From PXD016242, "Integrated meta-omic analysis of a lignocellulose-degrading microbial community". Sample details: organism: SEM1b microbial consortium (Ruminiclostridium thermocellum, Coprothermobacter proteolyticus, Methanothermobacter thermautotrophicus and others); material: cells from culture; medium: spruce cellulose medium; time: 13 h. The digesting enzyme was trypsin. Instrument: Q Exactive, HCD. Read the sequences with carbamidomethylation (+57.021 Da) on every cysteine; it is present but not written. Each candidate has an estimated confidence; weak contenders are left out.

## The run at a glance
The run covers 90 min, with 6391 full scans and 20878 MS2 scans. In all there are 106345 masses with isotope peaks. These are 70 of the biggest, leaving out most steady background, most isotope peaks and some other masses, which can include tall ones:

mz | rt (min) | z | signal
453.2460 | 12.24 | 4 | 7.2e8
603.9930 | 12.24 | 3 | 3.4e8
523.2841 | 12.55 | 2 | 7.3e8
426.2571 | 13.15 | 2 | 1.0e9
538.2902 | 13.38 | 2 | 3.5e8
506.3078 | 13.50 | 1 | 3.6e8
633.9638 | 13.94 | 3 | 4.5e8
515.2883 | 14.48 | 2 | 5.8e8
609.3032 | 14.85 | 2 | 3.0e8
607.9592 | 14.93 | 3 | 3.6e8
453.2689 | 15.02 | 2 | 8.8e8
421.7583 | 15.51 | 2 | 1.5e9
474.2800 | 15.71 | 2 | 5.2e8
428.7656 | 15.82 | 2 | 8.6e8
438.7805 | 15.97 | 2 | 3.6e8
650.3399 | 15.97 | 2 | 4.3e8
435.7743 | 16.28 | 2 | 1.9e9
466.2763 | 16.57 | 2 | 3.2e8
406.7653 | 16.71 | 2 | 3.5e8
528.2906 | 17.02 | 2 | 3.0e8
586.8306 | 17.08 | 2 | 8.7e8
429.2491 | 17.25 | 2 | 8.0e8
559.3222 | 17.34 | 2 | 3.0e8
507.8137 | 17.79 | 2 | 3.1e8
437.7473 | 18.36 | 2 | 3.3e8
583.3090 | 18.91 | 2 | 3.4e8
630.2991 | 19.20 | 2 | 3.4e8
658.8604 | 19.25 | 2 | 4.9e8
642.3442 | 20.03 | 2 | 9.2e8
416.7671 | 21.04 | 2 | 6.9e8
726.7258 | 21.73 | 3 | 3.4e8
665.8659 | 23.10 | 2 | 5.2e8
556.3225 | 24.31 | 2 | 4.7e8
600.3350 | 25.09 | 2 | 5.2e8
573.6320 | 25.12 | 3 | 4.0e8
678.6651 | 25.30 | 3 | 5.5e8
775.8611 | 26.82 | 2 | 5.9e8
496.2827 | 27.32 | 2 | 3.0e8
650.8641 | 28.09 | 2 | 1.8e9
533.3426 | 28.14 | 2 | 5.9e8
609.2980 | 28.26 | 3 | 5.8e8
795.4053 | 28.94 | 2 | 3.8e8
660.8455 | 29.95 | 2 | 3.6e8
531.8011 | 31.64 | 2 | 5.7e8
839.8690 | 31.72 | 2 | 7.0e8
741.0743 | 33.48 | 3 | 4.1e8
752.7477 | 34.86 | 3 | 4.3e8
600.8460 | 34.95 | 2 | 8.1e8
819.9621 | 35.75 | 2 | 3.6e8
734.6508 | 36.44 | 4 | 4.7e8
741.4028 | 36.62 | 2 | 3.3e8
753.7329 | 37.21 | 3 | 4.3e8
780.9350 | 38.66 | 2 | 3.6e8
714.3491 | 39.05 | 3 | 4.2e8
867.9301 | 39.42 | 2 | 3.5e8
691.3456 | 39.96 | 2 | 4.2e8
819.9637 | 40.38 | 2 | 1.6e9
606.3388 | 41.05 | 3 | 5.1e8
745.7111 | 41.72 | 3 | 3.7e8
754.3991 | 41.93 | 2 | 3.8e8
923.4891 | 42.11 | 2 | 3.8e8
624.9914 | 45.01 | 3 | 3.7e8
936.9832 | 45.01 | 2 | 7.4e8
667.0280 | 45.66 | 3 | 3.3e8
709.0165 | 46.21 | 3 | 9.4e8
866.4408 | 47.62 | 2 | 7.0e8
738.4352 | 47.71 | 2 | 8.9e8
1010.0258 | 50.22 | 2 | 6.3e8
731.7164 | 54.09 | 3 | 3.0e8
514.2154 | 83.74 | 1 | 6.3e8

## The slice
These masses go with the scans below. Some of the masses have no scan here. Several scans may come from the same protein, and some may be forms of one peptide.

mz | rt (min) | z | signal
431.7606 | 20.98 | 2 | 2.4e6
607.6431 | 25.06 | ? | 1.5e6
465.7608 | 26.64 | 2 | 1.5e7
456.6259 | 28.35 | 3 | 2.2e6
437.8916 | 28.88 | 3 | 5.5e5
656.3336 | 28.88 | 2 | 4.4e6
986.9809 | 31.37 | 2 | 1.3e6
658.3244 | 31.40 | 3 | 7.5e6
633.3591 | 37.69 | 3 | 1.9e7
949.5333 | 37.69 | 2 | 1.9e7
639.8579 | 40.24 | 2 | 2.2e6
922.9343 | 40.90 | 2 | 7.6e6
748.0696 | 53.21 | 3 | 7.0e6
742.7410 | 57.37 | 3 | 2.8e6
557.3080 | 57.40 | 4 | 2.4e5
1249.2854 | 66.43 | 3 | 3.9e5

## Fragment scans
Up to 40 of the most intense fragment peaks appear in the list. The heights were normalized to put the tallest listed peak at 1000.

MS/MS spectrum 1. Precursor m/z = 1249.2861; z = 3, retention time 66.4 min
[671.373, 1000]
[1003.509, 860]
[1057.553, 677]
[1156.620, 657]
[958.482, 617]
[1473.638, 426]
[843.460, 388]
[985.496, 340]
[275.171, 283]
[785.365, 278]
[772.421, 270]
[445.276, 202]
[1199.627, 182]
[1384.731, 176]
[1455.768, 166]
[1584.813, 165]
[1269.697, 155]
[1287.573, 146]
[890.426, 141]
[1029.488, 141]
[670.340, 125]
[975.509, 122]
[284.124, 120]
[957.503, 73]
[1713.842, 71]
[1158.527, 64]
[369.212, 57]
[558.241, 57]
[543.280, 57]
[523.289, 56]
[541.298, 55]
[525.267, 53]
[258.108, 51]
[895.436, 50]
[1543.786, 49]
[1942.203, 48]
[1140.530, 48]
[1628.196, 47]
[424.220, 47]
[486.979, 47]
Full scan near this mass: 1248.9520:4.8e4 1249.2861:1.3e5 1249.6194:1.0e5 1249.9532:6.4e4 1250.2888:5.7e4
Sequence: EKLFDEAGIPVSGTVEDMLEEADIVVDATPEGIGAK with an M+1 precursor (90%)
Protein: Glyceraldehyde-3-phosphate dehydrogenase (gap, A0A7J4MUU4, Methanothermobacter thermautotrophicus)
Peaks accounted for: y7 (671.373), b9 (1003.509), y11 (1057.553), y12 (1156.620), y10 (958.482), y9 (843.460), b9-H2O (985.496), y3 (275.171), y8 (772.421), y5 (445.276), b11 (1199.627), y14 (1384.731), y15 (1455.768), y16 (1584.813), y13 (1269.697), b8 (890.426), a9 (975.509), int(PEG) (284.124), y17 (1713.842), int(PVSGTV) (541.298), int(PEGIGA) (525.267), int(EAG) (258.108), b15 (1543.786)

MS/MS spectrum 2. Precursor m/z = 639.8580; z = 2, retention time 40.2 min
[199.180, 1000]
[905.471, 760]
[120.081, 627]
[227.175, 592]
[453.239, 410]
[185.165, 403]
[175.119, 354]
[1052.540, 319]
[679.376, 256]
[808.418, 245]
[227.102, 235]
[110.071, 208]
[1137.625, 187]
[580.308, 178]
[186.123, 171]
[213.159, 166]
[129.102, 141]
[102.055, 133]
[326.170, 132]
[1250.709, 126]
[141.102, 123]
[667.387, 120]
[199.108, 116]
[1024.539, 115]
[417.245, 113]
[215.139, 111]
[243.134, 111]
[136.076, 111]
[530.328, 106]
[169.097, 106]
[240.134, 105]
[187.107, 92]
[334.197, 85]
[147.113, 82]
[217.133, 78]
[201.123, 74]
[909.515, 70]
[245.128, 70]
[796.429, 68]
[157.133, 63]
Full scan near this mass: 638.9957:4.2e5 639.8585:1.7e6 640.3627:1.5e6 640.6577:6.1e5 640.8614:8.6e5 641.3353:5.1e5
Sequence: LIFPEVYLER (99%)
Protein: DUF1015 domain-containing protein (Cst_c14060, L7VNP0, Thermoclostridium stercorarium)
Peaks accounted for: a2 (199.180), y7 (905.471), immonium F (120.081), b2 (227.175), y7++ (453.239), y1 (175.119), y8 (1052.540), y5 (679.376), y6 (808.418), int(PE) (227.102), y4 (580.308), immonium E (102.055), int(PEV) (326.170), int(PE-CO) (199.108), y3 (417.245), int(LE-CO) (215.139), int(LE) (243.134), immonium Y (136.076), int(FP-CO) (217.133), int(FP) (245.128)

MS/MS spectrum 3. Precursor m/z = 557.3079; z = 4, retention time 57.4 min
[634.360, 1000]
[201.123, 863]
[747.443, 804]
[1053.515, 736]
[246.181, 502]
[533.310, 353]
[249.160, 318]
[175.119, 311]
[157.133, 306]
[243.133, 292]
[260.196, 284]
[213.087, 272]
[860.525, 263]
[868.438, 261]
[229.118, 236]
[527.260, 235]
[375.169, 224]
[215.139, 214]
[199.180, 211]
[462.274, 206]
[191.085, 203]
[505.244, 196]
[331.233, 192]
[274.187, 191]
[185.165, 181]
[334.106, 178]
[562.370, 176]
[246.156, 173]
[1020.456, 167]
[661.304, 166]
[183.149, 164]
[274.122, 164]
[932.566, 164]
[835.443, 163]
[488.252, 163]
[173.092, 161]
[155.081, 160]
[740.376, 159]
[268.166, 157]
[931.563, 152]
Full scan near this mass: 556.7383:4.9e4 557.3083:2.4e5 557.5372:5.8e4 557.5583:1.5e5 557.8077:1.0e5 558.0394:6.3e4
Sequence: SMTGHLLGAAGGIEAIITAMALK (99%)
Protein: 3-oxoacyl-[acyl-carrier-protein] synthase 2 (fabF, L7VRH8, Thermoclostridium stercorarium)
Peaks accounted for: y6 (634.360), y7 (747.443), b12 (1053.515), y5 (533.310), int(IE) (243.133), y2 (260.196), y8 (860.525), b9 (868.438), b12++ (527.260), int(TAMA) (375.169), int(IT) (215.139), y4 (462.274), a2 (191.085), y3 (331.233), int(AMA) (274.122), y9 iso1 (932.566), int(TA) (173.092), int(TA-H2O) (155.081), b7 (740.376), y9 (931.563)

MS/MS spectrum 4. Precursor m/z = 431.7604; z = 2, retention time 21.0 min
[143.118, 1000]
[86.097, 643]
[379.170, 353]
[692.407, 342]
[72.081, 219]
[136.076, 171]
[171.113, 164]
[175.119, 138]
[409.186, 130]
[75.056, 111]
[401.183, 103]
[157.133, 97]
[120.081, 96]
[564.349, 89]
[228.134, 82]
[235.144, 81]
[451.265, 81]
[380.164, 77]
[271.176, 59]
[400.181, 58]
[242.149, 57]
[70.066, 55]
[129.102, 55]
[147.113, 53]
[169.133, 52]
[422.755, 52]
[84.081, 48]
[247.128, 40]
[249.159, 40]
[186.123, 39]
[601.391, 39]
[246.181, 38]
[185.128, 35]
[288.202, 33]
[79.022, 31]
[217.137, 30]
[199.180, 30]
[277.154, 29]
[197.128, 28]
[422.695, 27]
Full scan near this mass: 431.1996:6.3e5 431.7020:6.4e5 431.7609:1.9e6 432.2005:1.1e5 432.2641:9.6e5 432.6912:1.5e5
Sequence: LGQYLIR (50%)
Protein: General secretion pathway protein E (epsE, B5Y9C5, Coprothermobacter proteolyticus), if the peptide is right
Peaks accounted for: a2 (143.118), immonium L/I (86.097), y5 (692.407), immonium Y (136.076), b2 (171.113), y1 (175.119), y4 (564.349), a3 (271.176), precursor-H2O++ (422.755), int(YL-CO) (249.159), y2 (288.202), int(YL) (277.154)

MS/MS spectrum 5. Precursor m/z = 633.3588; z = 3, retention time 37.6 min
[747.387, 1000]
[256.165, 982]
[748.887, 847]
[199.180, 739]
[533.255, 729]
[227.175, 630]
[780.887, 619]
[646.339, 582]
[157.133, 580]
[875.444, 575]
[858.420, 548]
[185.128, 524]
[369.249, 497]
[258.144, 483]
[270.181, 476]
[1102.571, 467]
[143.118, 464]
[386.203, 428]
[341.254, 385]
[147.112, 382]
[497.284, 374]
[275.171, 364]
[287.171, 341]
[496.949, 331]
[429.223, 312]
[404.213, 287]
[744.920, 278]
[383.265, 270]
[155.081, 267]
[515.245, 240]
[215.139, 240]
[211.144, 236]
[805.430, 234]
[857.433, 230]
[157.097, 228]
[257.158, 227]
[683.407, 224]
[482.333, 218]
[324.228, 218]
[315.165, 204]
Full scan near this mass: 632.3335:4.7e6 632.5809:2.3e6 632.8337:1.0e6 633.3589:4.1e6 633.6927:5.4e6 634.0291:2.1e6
Sequence: VGVIIGSGIGGIQTLEEQK (99%)
Protein: 3-oxoacyl-[acyl-carrier-protein] synthase 2 (fabF, L7VRH8, Thermoclostridium stercorarium)
Peaks accounted for: y6 (747.387), b3 (256.165), int(II-CO) (199.180), y4 (533.255), int(II) (227.175), y5 (646.339), y7 (875.444), y7-NH3 (858.420), b4 (369.249), y2-NH3 (258.144), int(GVI) (270.181), y10 (1102.571), y3-H2O (386.203), a4 (341.254), y1 (147.112), y2 (275.171), y7-H2O++ (429.223), y3 (404.213), int(GVII) (383.265), y4-H2O (515.245), int(TL) (215.139), y7-H2O (857.433), b2 (157.097), y2-H2O (257.158), b8 (683.407), b5 (482.333), int(IGSG) (315.165)

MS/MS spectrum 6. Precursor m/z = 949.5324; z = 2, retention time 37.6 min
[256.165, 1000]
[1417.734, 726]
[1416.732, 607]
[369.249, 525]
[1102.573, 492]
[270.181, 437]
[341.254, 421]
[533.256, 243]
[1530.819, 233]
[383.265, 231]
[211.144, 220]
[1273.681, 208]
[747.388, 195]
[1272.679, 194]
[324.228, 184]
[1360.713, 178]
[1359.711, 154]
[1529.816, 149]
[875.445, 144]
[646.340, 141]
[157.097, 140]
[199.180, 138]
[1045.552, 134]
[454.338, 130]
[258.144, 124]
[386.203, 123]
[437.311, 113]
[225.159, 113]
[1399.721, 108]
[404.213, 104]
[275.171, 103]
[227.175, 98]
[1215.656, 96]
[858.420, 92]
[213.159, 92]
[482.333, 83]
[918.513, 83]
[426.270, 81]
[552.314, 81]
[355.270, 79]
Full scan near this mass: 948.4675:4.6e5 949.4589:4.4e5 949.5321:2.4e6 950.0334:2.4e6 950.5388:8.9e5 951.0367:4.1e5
Same neutral mass as scan 5, in a different charge state and at about the same time. Recurring here: scan 5's b5, y2, y3, y4, y5, y6, y7 and y10.
Sequence: VGVIIGSGIGGIQTLEEQK (99%)
Protein: 3-oxoacyl-[acyl-carrier-protein] synthase 2 (fabF, L7VRH8, Thermoclostridium stercorarium)
Peaks accounted for: b3 (256.165), y14 iso1 (1417.734), y14 (1416.732), b4 (369.249), y10 (1102.573), int(GVI) (270.181), a4 (341.254), y4 (533.256), y15 iso1 (1530.819), int(GVII) (383.265), y12 iso1 (1273.681), y6 (747.388), y12 (1272.679), y13 iso1 (1360.713), y13 (1359.711), y15 (1529.816), y7 (875.445), y5 (646.340), b2 (157.097), int(II-CO) (199.180), y9 (1045.552), a5 (454.338), y2-NH3 (258.144), y3-H2O (386.203), y3 (404.213), y2 (275.171), int(II) (227.175), y11 (1215.656), y7-NH3 (858.420), int(VI) (213.159), b5 (482.333)

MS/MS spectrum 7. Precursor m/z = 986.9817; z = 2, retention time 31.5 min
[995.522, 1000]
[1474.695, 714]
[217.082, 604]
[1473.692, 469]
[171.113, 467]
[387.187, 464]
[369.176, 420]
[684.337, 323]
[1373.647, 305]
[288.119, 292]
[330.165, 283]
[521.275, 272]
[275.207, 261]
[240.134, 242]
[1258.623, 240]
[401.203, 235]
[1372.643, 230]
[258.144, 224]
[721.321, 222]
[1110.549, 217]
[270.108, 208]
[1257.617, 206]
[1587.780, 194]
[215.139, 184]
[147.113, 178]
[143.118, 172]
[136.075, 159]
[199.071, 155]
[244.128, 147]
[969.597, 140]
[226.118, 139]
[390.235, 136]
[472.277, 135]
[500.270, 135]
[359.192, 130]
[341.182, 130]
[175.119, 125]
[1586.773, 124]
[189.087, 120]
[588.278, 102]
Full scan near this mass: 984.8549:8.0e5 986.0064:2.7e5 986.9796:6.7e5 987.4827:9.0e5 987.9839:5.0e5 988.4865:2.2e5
Sequence: VASEITDFDPTLYMDKK (99%)
Protein: 3-oxoacyl-[acyl-carrier-protein] synthase 2 (fabF, L7VRH8, Thermoclostridium stercorarium)
Peaks accounted for: y8 (995.522), y12 iso1 (1474.695), int(SE) (217.082), y12 (1473.692), b2 (171.113), b4 (387.187), b4-H2O (369.176), y5 (684.337), y11 iso1 (1373.647), int(ASE) (288.119), int(SEI) (330.165), y4 (521.275), y2 (275.207), b3-H2O (240.134), y10 iso1 (1258.623), int(ASEI) (401.203), y11 (1372.643), b3 (258.144), int(PTLYMD) (721.321), y9 (1110.549), int(ASE-H2O) (270.108), y10 (1257.617), y13 iso1 (1587.780), int(IT) (215.139), y1 (147.113), a2 (143.118), immonium Y (136.075), int(SE-H2O) (199.071), int(DK) (244.128), y3 (390.235), a5 (472.277), b5 (500.270), a4 (359.192), y13 (1586.773), int(SE-CO) (189.087)

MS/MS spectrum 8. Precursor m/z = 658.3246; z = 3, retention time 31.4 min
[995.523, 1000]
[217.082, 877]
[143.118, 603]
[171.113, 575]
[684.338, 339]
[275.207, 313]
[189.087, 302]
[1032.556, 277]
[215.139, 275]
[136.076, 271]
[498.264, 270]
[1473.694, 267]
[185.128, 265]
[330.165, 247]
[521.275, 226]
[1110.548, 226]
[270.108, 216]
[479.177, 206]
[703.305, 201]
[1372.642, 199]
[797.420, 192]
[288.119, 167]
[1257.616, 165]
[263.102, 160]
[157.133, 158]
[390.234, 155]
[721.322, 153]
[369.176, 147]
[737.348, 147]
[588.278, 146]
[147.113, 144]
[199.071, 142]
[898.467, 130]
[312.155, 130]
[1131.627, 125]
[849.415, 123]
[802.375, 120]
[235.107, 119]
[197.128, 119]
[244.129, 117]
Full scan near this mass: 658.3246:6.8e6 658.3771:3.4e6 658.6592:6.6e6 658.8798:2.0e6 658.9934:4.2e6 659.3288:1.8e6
Same neutral mass as scan 7, in a different charge state and at about the same time. The peaks in common include scan 7's y3, y4, y5, y8, y9, y10, y11 and y12.
Sequence: VASEITDFDPTLYMDKK (99%)
Protein: 3-oxoacyl-[acyl-carrier-protein] synthase 2 (fabF, L7VRH8, Thermoclostridium stercorarium)
Peaks accounted for: y8 (995.523), int(SE) (217.082), a2 (143.118), b2 (171.113), y5 (684.338), y2 (275.207), int(SE-CO) (189.087), int(IT) (215.139), immonium Y (136.076), y8++ (498.264), y12 (1473.694), int(SEI) (330.165), y4 (521.275), y9 (1110.548), int(ASE-H2O) (270.108), int(TDFD) (479.177), y11 (1372.642), y6 (797.420), int(ASE) (288.119), y10 (1257.616), int(DF) (263.102), y3 (390.234), int(PTLYMD) (721.322), b4-H2O (369.176), y12++ (737.348), y1 (147.113), int(SE-H2O) (199.071), y7 (898.467), int(SEI-H2O) (312.155), y14-H2O++ (849.415), int(DF-CO) (235.107), int(IT-H2O) (197.128), int(DK) (244.129)

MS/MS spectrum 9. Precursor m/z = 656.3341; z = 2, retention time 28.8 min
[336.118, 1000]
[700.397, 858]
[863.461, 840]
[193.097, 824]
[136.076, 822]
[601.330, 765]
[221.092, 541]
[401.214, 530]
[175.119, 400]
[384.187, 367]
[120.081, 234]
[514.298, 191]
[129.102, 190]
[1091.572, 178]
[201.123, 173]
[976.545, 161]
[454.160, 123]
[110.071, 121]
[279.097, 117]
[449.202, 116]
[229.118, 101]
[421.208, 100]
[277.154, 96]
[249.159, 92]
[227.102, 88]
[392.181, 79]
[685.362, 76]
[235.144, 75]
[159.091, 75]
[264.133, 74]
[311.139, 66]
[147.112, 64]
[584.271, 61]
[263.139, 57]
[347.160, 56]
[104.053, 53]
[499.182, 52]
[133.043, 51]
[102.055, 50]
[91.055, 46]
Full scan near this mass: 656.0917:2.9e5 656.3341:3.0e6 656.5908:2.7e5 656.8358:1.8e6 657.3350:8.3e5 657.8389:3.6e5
Sequence: GYDLYVSIPER (99%)
Protein: Glyceraldehyde-3-phosphate dehydrogenase (gap, A0A7J4MUU4, Methanothermobacter thermautotrophicus)
Peaks accounted for: b3 (336.118), y6 (700.397), y7 (863.461), a2 (193.097), immonium Y (136.076), y5 (601.330), b2 (221.092), y3 (401.214), y1 (175.119), y3-NH3 (384.187), y4 (514.298), y9 (1091.572), int(SI) (201.123), y8 (976.545), int(YD) (279.097), b4 (449.202), int(DL) (229.118), a4 (421.208), int(LY) (277.154), int(LY-CO) (249.159), int(PE) (227.102), int(YDL) (392.181), int(YV-CO) (235.144), int(YV) (263.139), immonium E (102.055)

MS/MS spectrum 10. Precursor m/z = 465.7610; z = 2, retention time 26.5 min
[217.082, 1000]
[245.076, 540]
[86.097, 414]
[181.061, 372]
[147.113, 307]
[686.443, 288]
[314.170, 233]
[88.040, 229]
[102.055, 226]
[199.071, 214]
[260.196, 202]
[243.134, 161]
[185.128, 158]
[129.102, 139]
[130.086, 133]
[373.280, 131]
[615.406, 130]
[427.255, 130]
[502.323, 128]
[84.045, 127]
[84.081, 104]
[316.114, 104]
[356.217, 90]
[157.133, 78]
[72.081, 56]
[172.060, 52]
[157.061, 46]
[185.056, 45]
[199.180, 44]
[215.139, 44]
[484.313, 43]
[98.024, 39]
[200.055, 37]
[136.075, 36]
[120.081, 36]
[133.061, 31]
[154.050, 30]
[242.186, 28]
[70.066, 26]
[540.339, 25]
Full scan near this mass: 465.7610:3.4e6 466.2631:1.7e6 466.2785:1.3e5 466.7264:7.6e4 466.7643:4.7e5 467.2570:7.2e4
Sequence: EEGLELLK (45%); else EEGIELIK (45%)
Protein: Prophage LambdaCh01, nuclease domain protein (COPRO5265_0049, B5Y6M4, Coprothermobacter proteolyticus)
Peaks accounted for under the best match: immonium L/I (86.097), y1 (147.113), a1 (102.055), y2 (260.196), y1-H2O (129.102), y1-NH3 (130.086), y3 (373.280), y5 (615.406), y4 (502.323), immonium E-H2O (84.045), immonium K-NH3 (84.081), b3 (316.114), int(LEL) (356.217), y4-H2O (484.313), y2-H2O (242.186)

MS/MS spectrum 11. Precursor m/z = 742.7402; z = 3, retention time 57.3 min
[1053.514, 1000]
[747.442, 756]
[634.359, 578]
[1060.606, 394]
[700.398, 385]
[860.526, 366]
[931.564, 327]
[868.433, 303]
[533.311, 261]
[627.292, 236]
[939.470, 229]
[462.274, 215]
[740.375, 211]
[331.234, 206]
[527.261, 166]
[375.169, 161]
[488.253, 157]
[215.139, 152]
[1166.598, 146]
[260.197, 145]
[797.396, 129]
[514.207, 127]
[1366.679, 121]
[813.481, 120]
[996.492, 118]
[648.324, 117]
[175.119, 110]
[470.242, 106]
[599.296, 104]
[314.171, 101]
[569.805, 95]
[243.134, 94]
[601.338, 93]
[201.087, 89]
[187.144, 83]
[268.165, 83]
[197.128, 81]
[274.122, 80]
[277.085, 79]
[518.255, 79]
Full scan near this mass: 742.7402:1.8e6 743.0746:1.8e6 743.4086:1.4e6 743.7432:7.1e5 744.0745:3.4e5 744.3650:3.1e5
Same neutral mass as scan 3, at another charge and at about the same time. The peaks in common include scan 3's y2, y3, y4, y5, y6, y7, y8 and y9.
Sequence: SMTGHLLGAAGGIEAIITAMALK (99%)
Protein: 3-oxoacyl-[acyl-carrier-protein] synthase 2 (fabF, L7VRH8, Thermoclostridium stercorarium)
Peaks accounted for: b12 (1053.514), y7 (747.442), y6 (634.359), y10 (1060.606), y8 (860.526), y9 (931.564), b9 (868.433), y5 (533.311), b6 (627.292), b10 (939.470), y4 (462.274), b7 (740.375), y3 (331.234), b12++ (527.261), int(TAMA) (375.169), int(IT) (215.139), b13 (1166.598), y2 (260.197), b8 (797.396), b5 (514.207), b15 (1366.679), b11 (996.492), b14++ (648.324), b10++ (470.242), a6 (599.296), int(IEA) (314.171), int(IE) (243.134), int(EA) (201.087), int(IT-CO) (187.144), int(IT-H2O) (197.128), int(AMA) (274.122), b12-H2O++ (518.255)

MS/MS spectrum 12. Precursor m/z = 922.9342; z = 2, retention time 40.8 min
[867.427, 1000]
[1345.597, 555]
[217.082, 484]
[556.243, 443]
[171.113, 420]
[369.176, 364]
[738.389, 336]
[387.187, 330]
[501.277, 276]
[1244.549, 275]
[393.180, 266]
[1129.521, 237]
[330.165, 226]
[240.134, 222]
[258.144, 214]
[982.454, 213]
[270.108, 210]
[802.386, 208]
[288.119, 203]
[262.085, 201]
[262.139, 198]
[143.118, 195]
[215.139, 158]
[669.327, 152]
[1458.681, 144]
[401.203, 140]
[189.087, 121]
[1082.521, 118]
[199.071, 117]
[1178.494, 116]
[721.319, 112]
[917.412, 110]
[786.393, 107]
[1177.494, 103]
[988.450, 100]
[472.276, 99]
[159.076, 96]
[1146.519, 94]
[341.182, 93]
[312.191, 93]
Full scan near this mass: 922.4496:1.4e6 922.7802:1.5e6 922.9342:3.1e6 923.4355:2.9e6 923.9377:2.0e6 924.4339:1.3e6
Relative to scan 7, the neutral mass is about 128.10 Da lighter. The peaks in common include scan 7's b2, b3 and b4. Moved by the same mass: scan 7's y3 to 262.139 (y2 here), y4 to 393.180 (y3 here), y5 to 556.243 (y4 here), y8 to 867.427 (y7 here), y9 to 982.454 (y8 here).
Sequence: VASEITDFDPTLYMDK (99%)
Protein: 3-oxoacyl-[acyl-carrier-protein] synthase 2 (fabF, L7VRH8, Thermoclostridium stercorarium)
Peaks accounted for: y7 (867.427), y11 (1345.597), int(SE) (217.082), y4 (556.243), b2 (171.113), b4-H2O (369.176), b4 (387.187), y10 (1244.549), y3 (393.180), y9 (1129.521), int(SEI) (330.165), b3-H2O (240.134), b3 (258.144), y8 (982.454), int(ASE-H2O) (270.108), int(ASE) (288.119), y2 (262.139), a2 (143.118), int(IT) (215.139), y5 (669.327), y12 (1458.681), int(ASEI) (401.203), int(SE-CO) (189.087), int(SE-H2O) (199.071), int(PTLYMD) (721.319), int(AS) (159.076), int(PTL) (312.191)

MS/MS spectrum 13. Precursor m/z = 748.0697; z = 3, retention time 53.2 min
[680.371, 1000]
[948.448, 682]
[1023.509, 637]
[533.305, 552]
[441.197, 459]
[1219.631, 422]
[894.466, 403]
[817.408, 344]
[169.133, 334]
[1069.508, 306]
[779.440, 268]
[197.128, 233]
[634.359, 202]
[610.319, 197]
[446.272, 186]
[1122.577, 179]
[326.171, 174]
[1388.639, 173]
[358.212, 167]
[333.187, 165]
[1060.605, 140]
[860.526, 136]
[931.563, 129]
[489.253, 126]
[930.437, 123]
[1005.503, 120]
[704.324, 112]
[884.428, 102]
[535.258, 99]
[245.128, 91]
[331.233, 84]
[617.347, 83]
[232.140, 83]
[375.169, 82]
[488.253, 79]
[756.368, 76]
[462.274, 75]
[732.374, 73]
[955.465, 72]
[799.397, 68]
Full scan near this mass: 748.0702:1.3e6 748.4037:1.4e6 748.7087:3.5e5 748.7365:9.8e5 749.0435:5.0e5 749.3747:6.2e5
Against scan 3, the neutral mass is about 15.98 Da heavier. Shared peaks include scan 3's y3, y4, y6, y8 and y9. Moved by the same mass, divided by the ion's charge: that scan's b7 to 756.368, b9 to 884.428, b12 to 1069.508, b12++ to 535.258.
Sequence: SM(ox)TGHLLGAAGGIEAIITAMALK (99%)
Protein: 3-oxoacyl-[acyl-carrier-protein] synthase 2 (fabF, L7VRH8, Thermoclostridium stercorarium)
Peaks accounted for: b12 (1069.508), y6 (634.359), y10 (1060.605), y8 (860.526), y9 (931.563), b12-CH4SO (1005.503), b9 (884.428), b12++ (535.258), y3 (331.233), int(TAMA) (375.169), b7 (756.368), y4 (462.274), b10 (955.465)

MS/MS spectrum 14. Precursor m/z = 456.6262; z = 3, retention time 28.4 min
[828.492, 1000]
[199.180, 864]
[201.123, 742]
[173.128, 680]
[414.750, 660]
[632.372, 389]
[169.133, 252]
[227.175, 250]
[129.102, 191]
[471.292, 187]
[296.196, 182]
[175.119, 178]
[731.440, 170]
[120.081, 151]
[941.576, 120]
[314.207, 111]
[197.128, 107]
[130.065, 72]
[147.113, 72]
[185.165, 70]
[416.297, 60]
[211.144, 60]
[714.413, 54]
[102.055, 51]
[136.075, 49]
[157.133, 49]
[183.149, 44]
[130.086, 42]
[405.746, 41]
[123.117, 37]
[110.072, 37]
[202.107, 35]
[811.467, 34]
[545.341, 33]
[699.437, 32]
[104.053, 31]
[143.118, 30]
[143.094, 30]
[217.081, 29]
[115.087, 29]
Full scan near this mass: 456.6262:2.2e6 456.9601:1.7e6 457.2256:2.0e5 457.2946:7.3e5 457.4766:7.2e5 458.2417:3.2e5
Sequence: LLSILPVSELKR (99%)
Protein: V-type ATP synthase beta chain (atpB, L7VP93, Thermoclostridium stercorarium)
Peaks accounted for: y7 (828.492), a2 (199.180), int(LS) (201.123), int(LS-CO) (173.128), y7++ (414.750), y5 (632.372), int(PV-CO) (169.133), b2 (227.175), y8++ (471.292), b3-H2O (296.196), y1 (175.119), y6 (731.440), y8 (941.576), b3 (314.207), int(PV) (197.128), y3 (416.297), int(LP) (211.144), y6-NH3 (714.413), immonium E (102.055), int(LP-CO) (183.149), y7-H2O++ (405.746), y7-NH3 (811.467), y4 (545.341), int(SE) (217.081)

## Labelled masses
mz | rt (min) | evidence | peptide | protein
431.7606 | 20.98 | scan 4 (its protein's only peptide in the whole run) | LGQYLIR (uncertain) | epsE, if the peptide is right (rests on one peptide)
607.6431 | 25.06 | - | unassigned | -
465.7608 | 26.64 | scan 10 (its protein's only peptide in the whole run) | EEGLELLK (I or L uncertain) | Prophage LambdaCh01, nuclease domain protein (B5Y6M4) (rests on one peptide)
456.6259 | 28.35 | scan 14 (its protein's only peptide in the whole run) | LLSILPVSELKR | atpB (rests on one peptide)
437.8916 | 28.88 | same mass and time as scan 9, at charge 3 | GYDLYVSIPER | gap
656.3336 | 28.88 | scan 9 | GYDLYVSIPER | gap
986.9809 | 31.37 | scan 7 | VASEITDFDPTLYMDKK | fabF
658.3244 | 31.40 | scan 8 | VASEITDFDPTLYMDKK | fabF
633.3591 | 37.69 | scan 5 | VGVIIGSGIGGIQTLEEQK | fabF
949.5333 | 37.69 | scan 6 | VGVIIGSGIGGIQTLEEQK | fabF
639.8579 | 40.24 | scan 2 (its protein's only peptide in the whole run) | LIFPEVYLER | DUF1015 domain-containing protein (L7VNP0) (rests on one peptide)
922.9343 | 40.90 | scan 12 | VASEITDFDPTLYMDK | fabF
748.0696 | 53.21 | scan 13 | SM(ox)TGHLLGAAGGIEAIITAMALK | fabF
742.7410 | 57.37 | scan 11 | SMTGHLLGAAGGIEAIITAMALK | fabF
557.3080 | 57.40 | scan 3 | SMTGHLLGAAGGIEAIITAMALK | fabF
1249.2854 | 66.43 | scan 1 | EKLFDEAGIPVSGTVEDMLEEADIVVDATPEGIGAK with an M+1 precursor | gap

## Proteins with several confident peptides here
- Scans 1 and 9: 2 peptides of Glyceraldehyde-3-phosphate dehydrogenase (gap, A0A7J4MUU4, Methanothermobacter thermautotrophicus). These scans cover residues 47-93 of its 337 residues.
- Scans 3, 5, 6, 7, 8, 11, 12 and 13: 4 peptides of 3-oxoacyl-[acyl-carrier-protein] synthase 2 (fabF, L7VRH8, Thermoclostridium stercorarium). These scans cover residues 49-65, 100-118 and 335-357 of its 411 residues.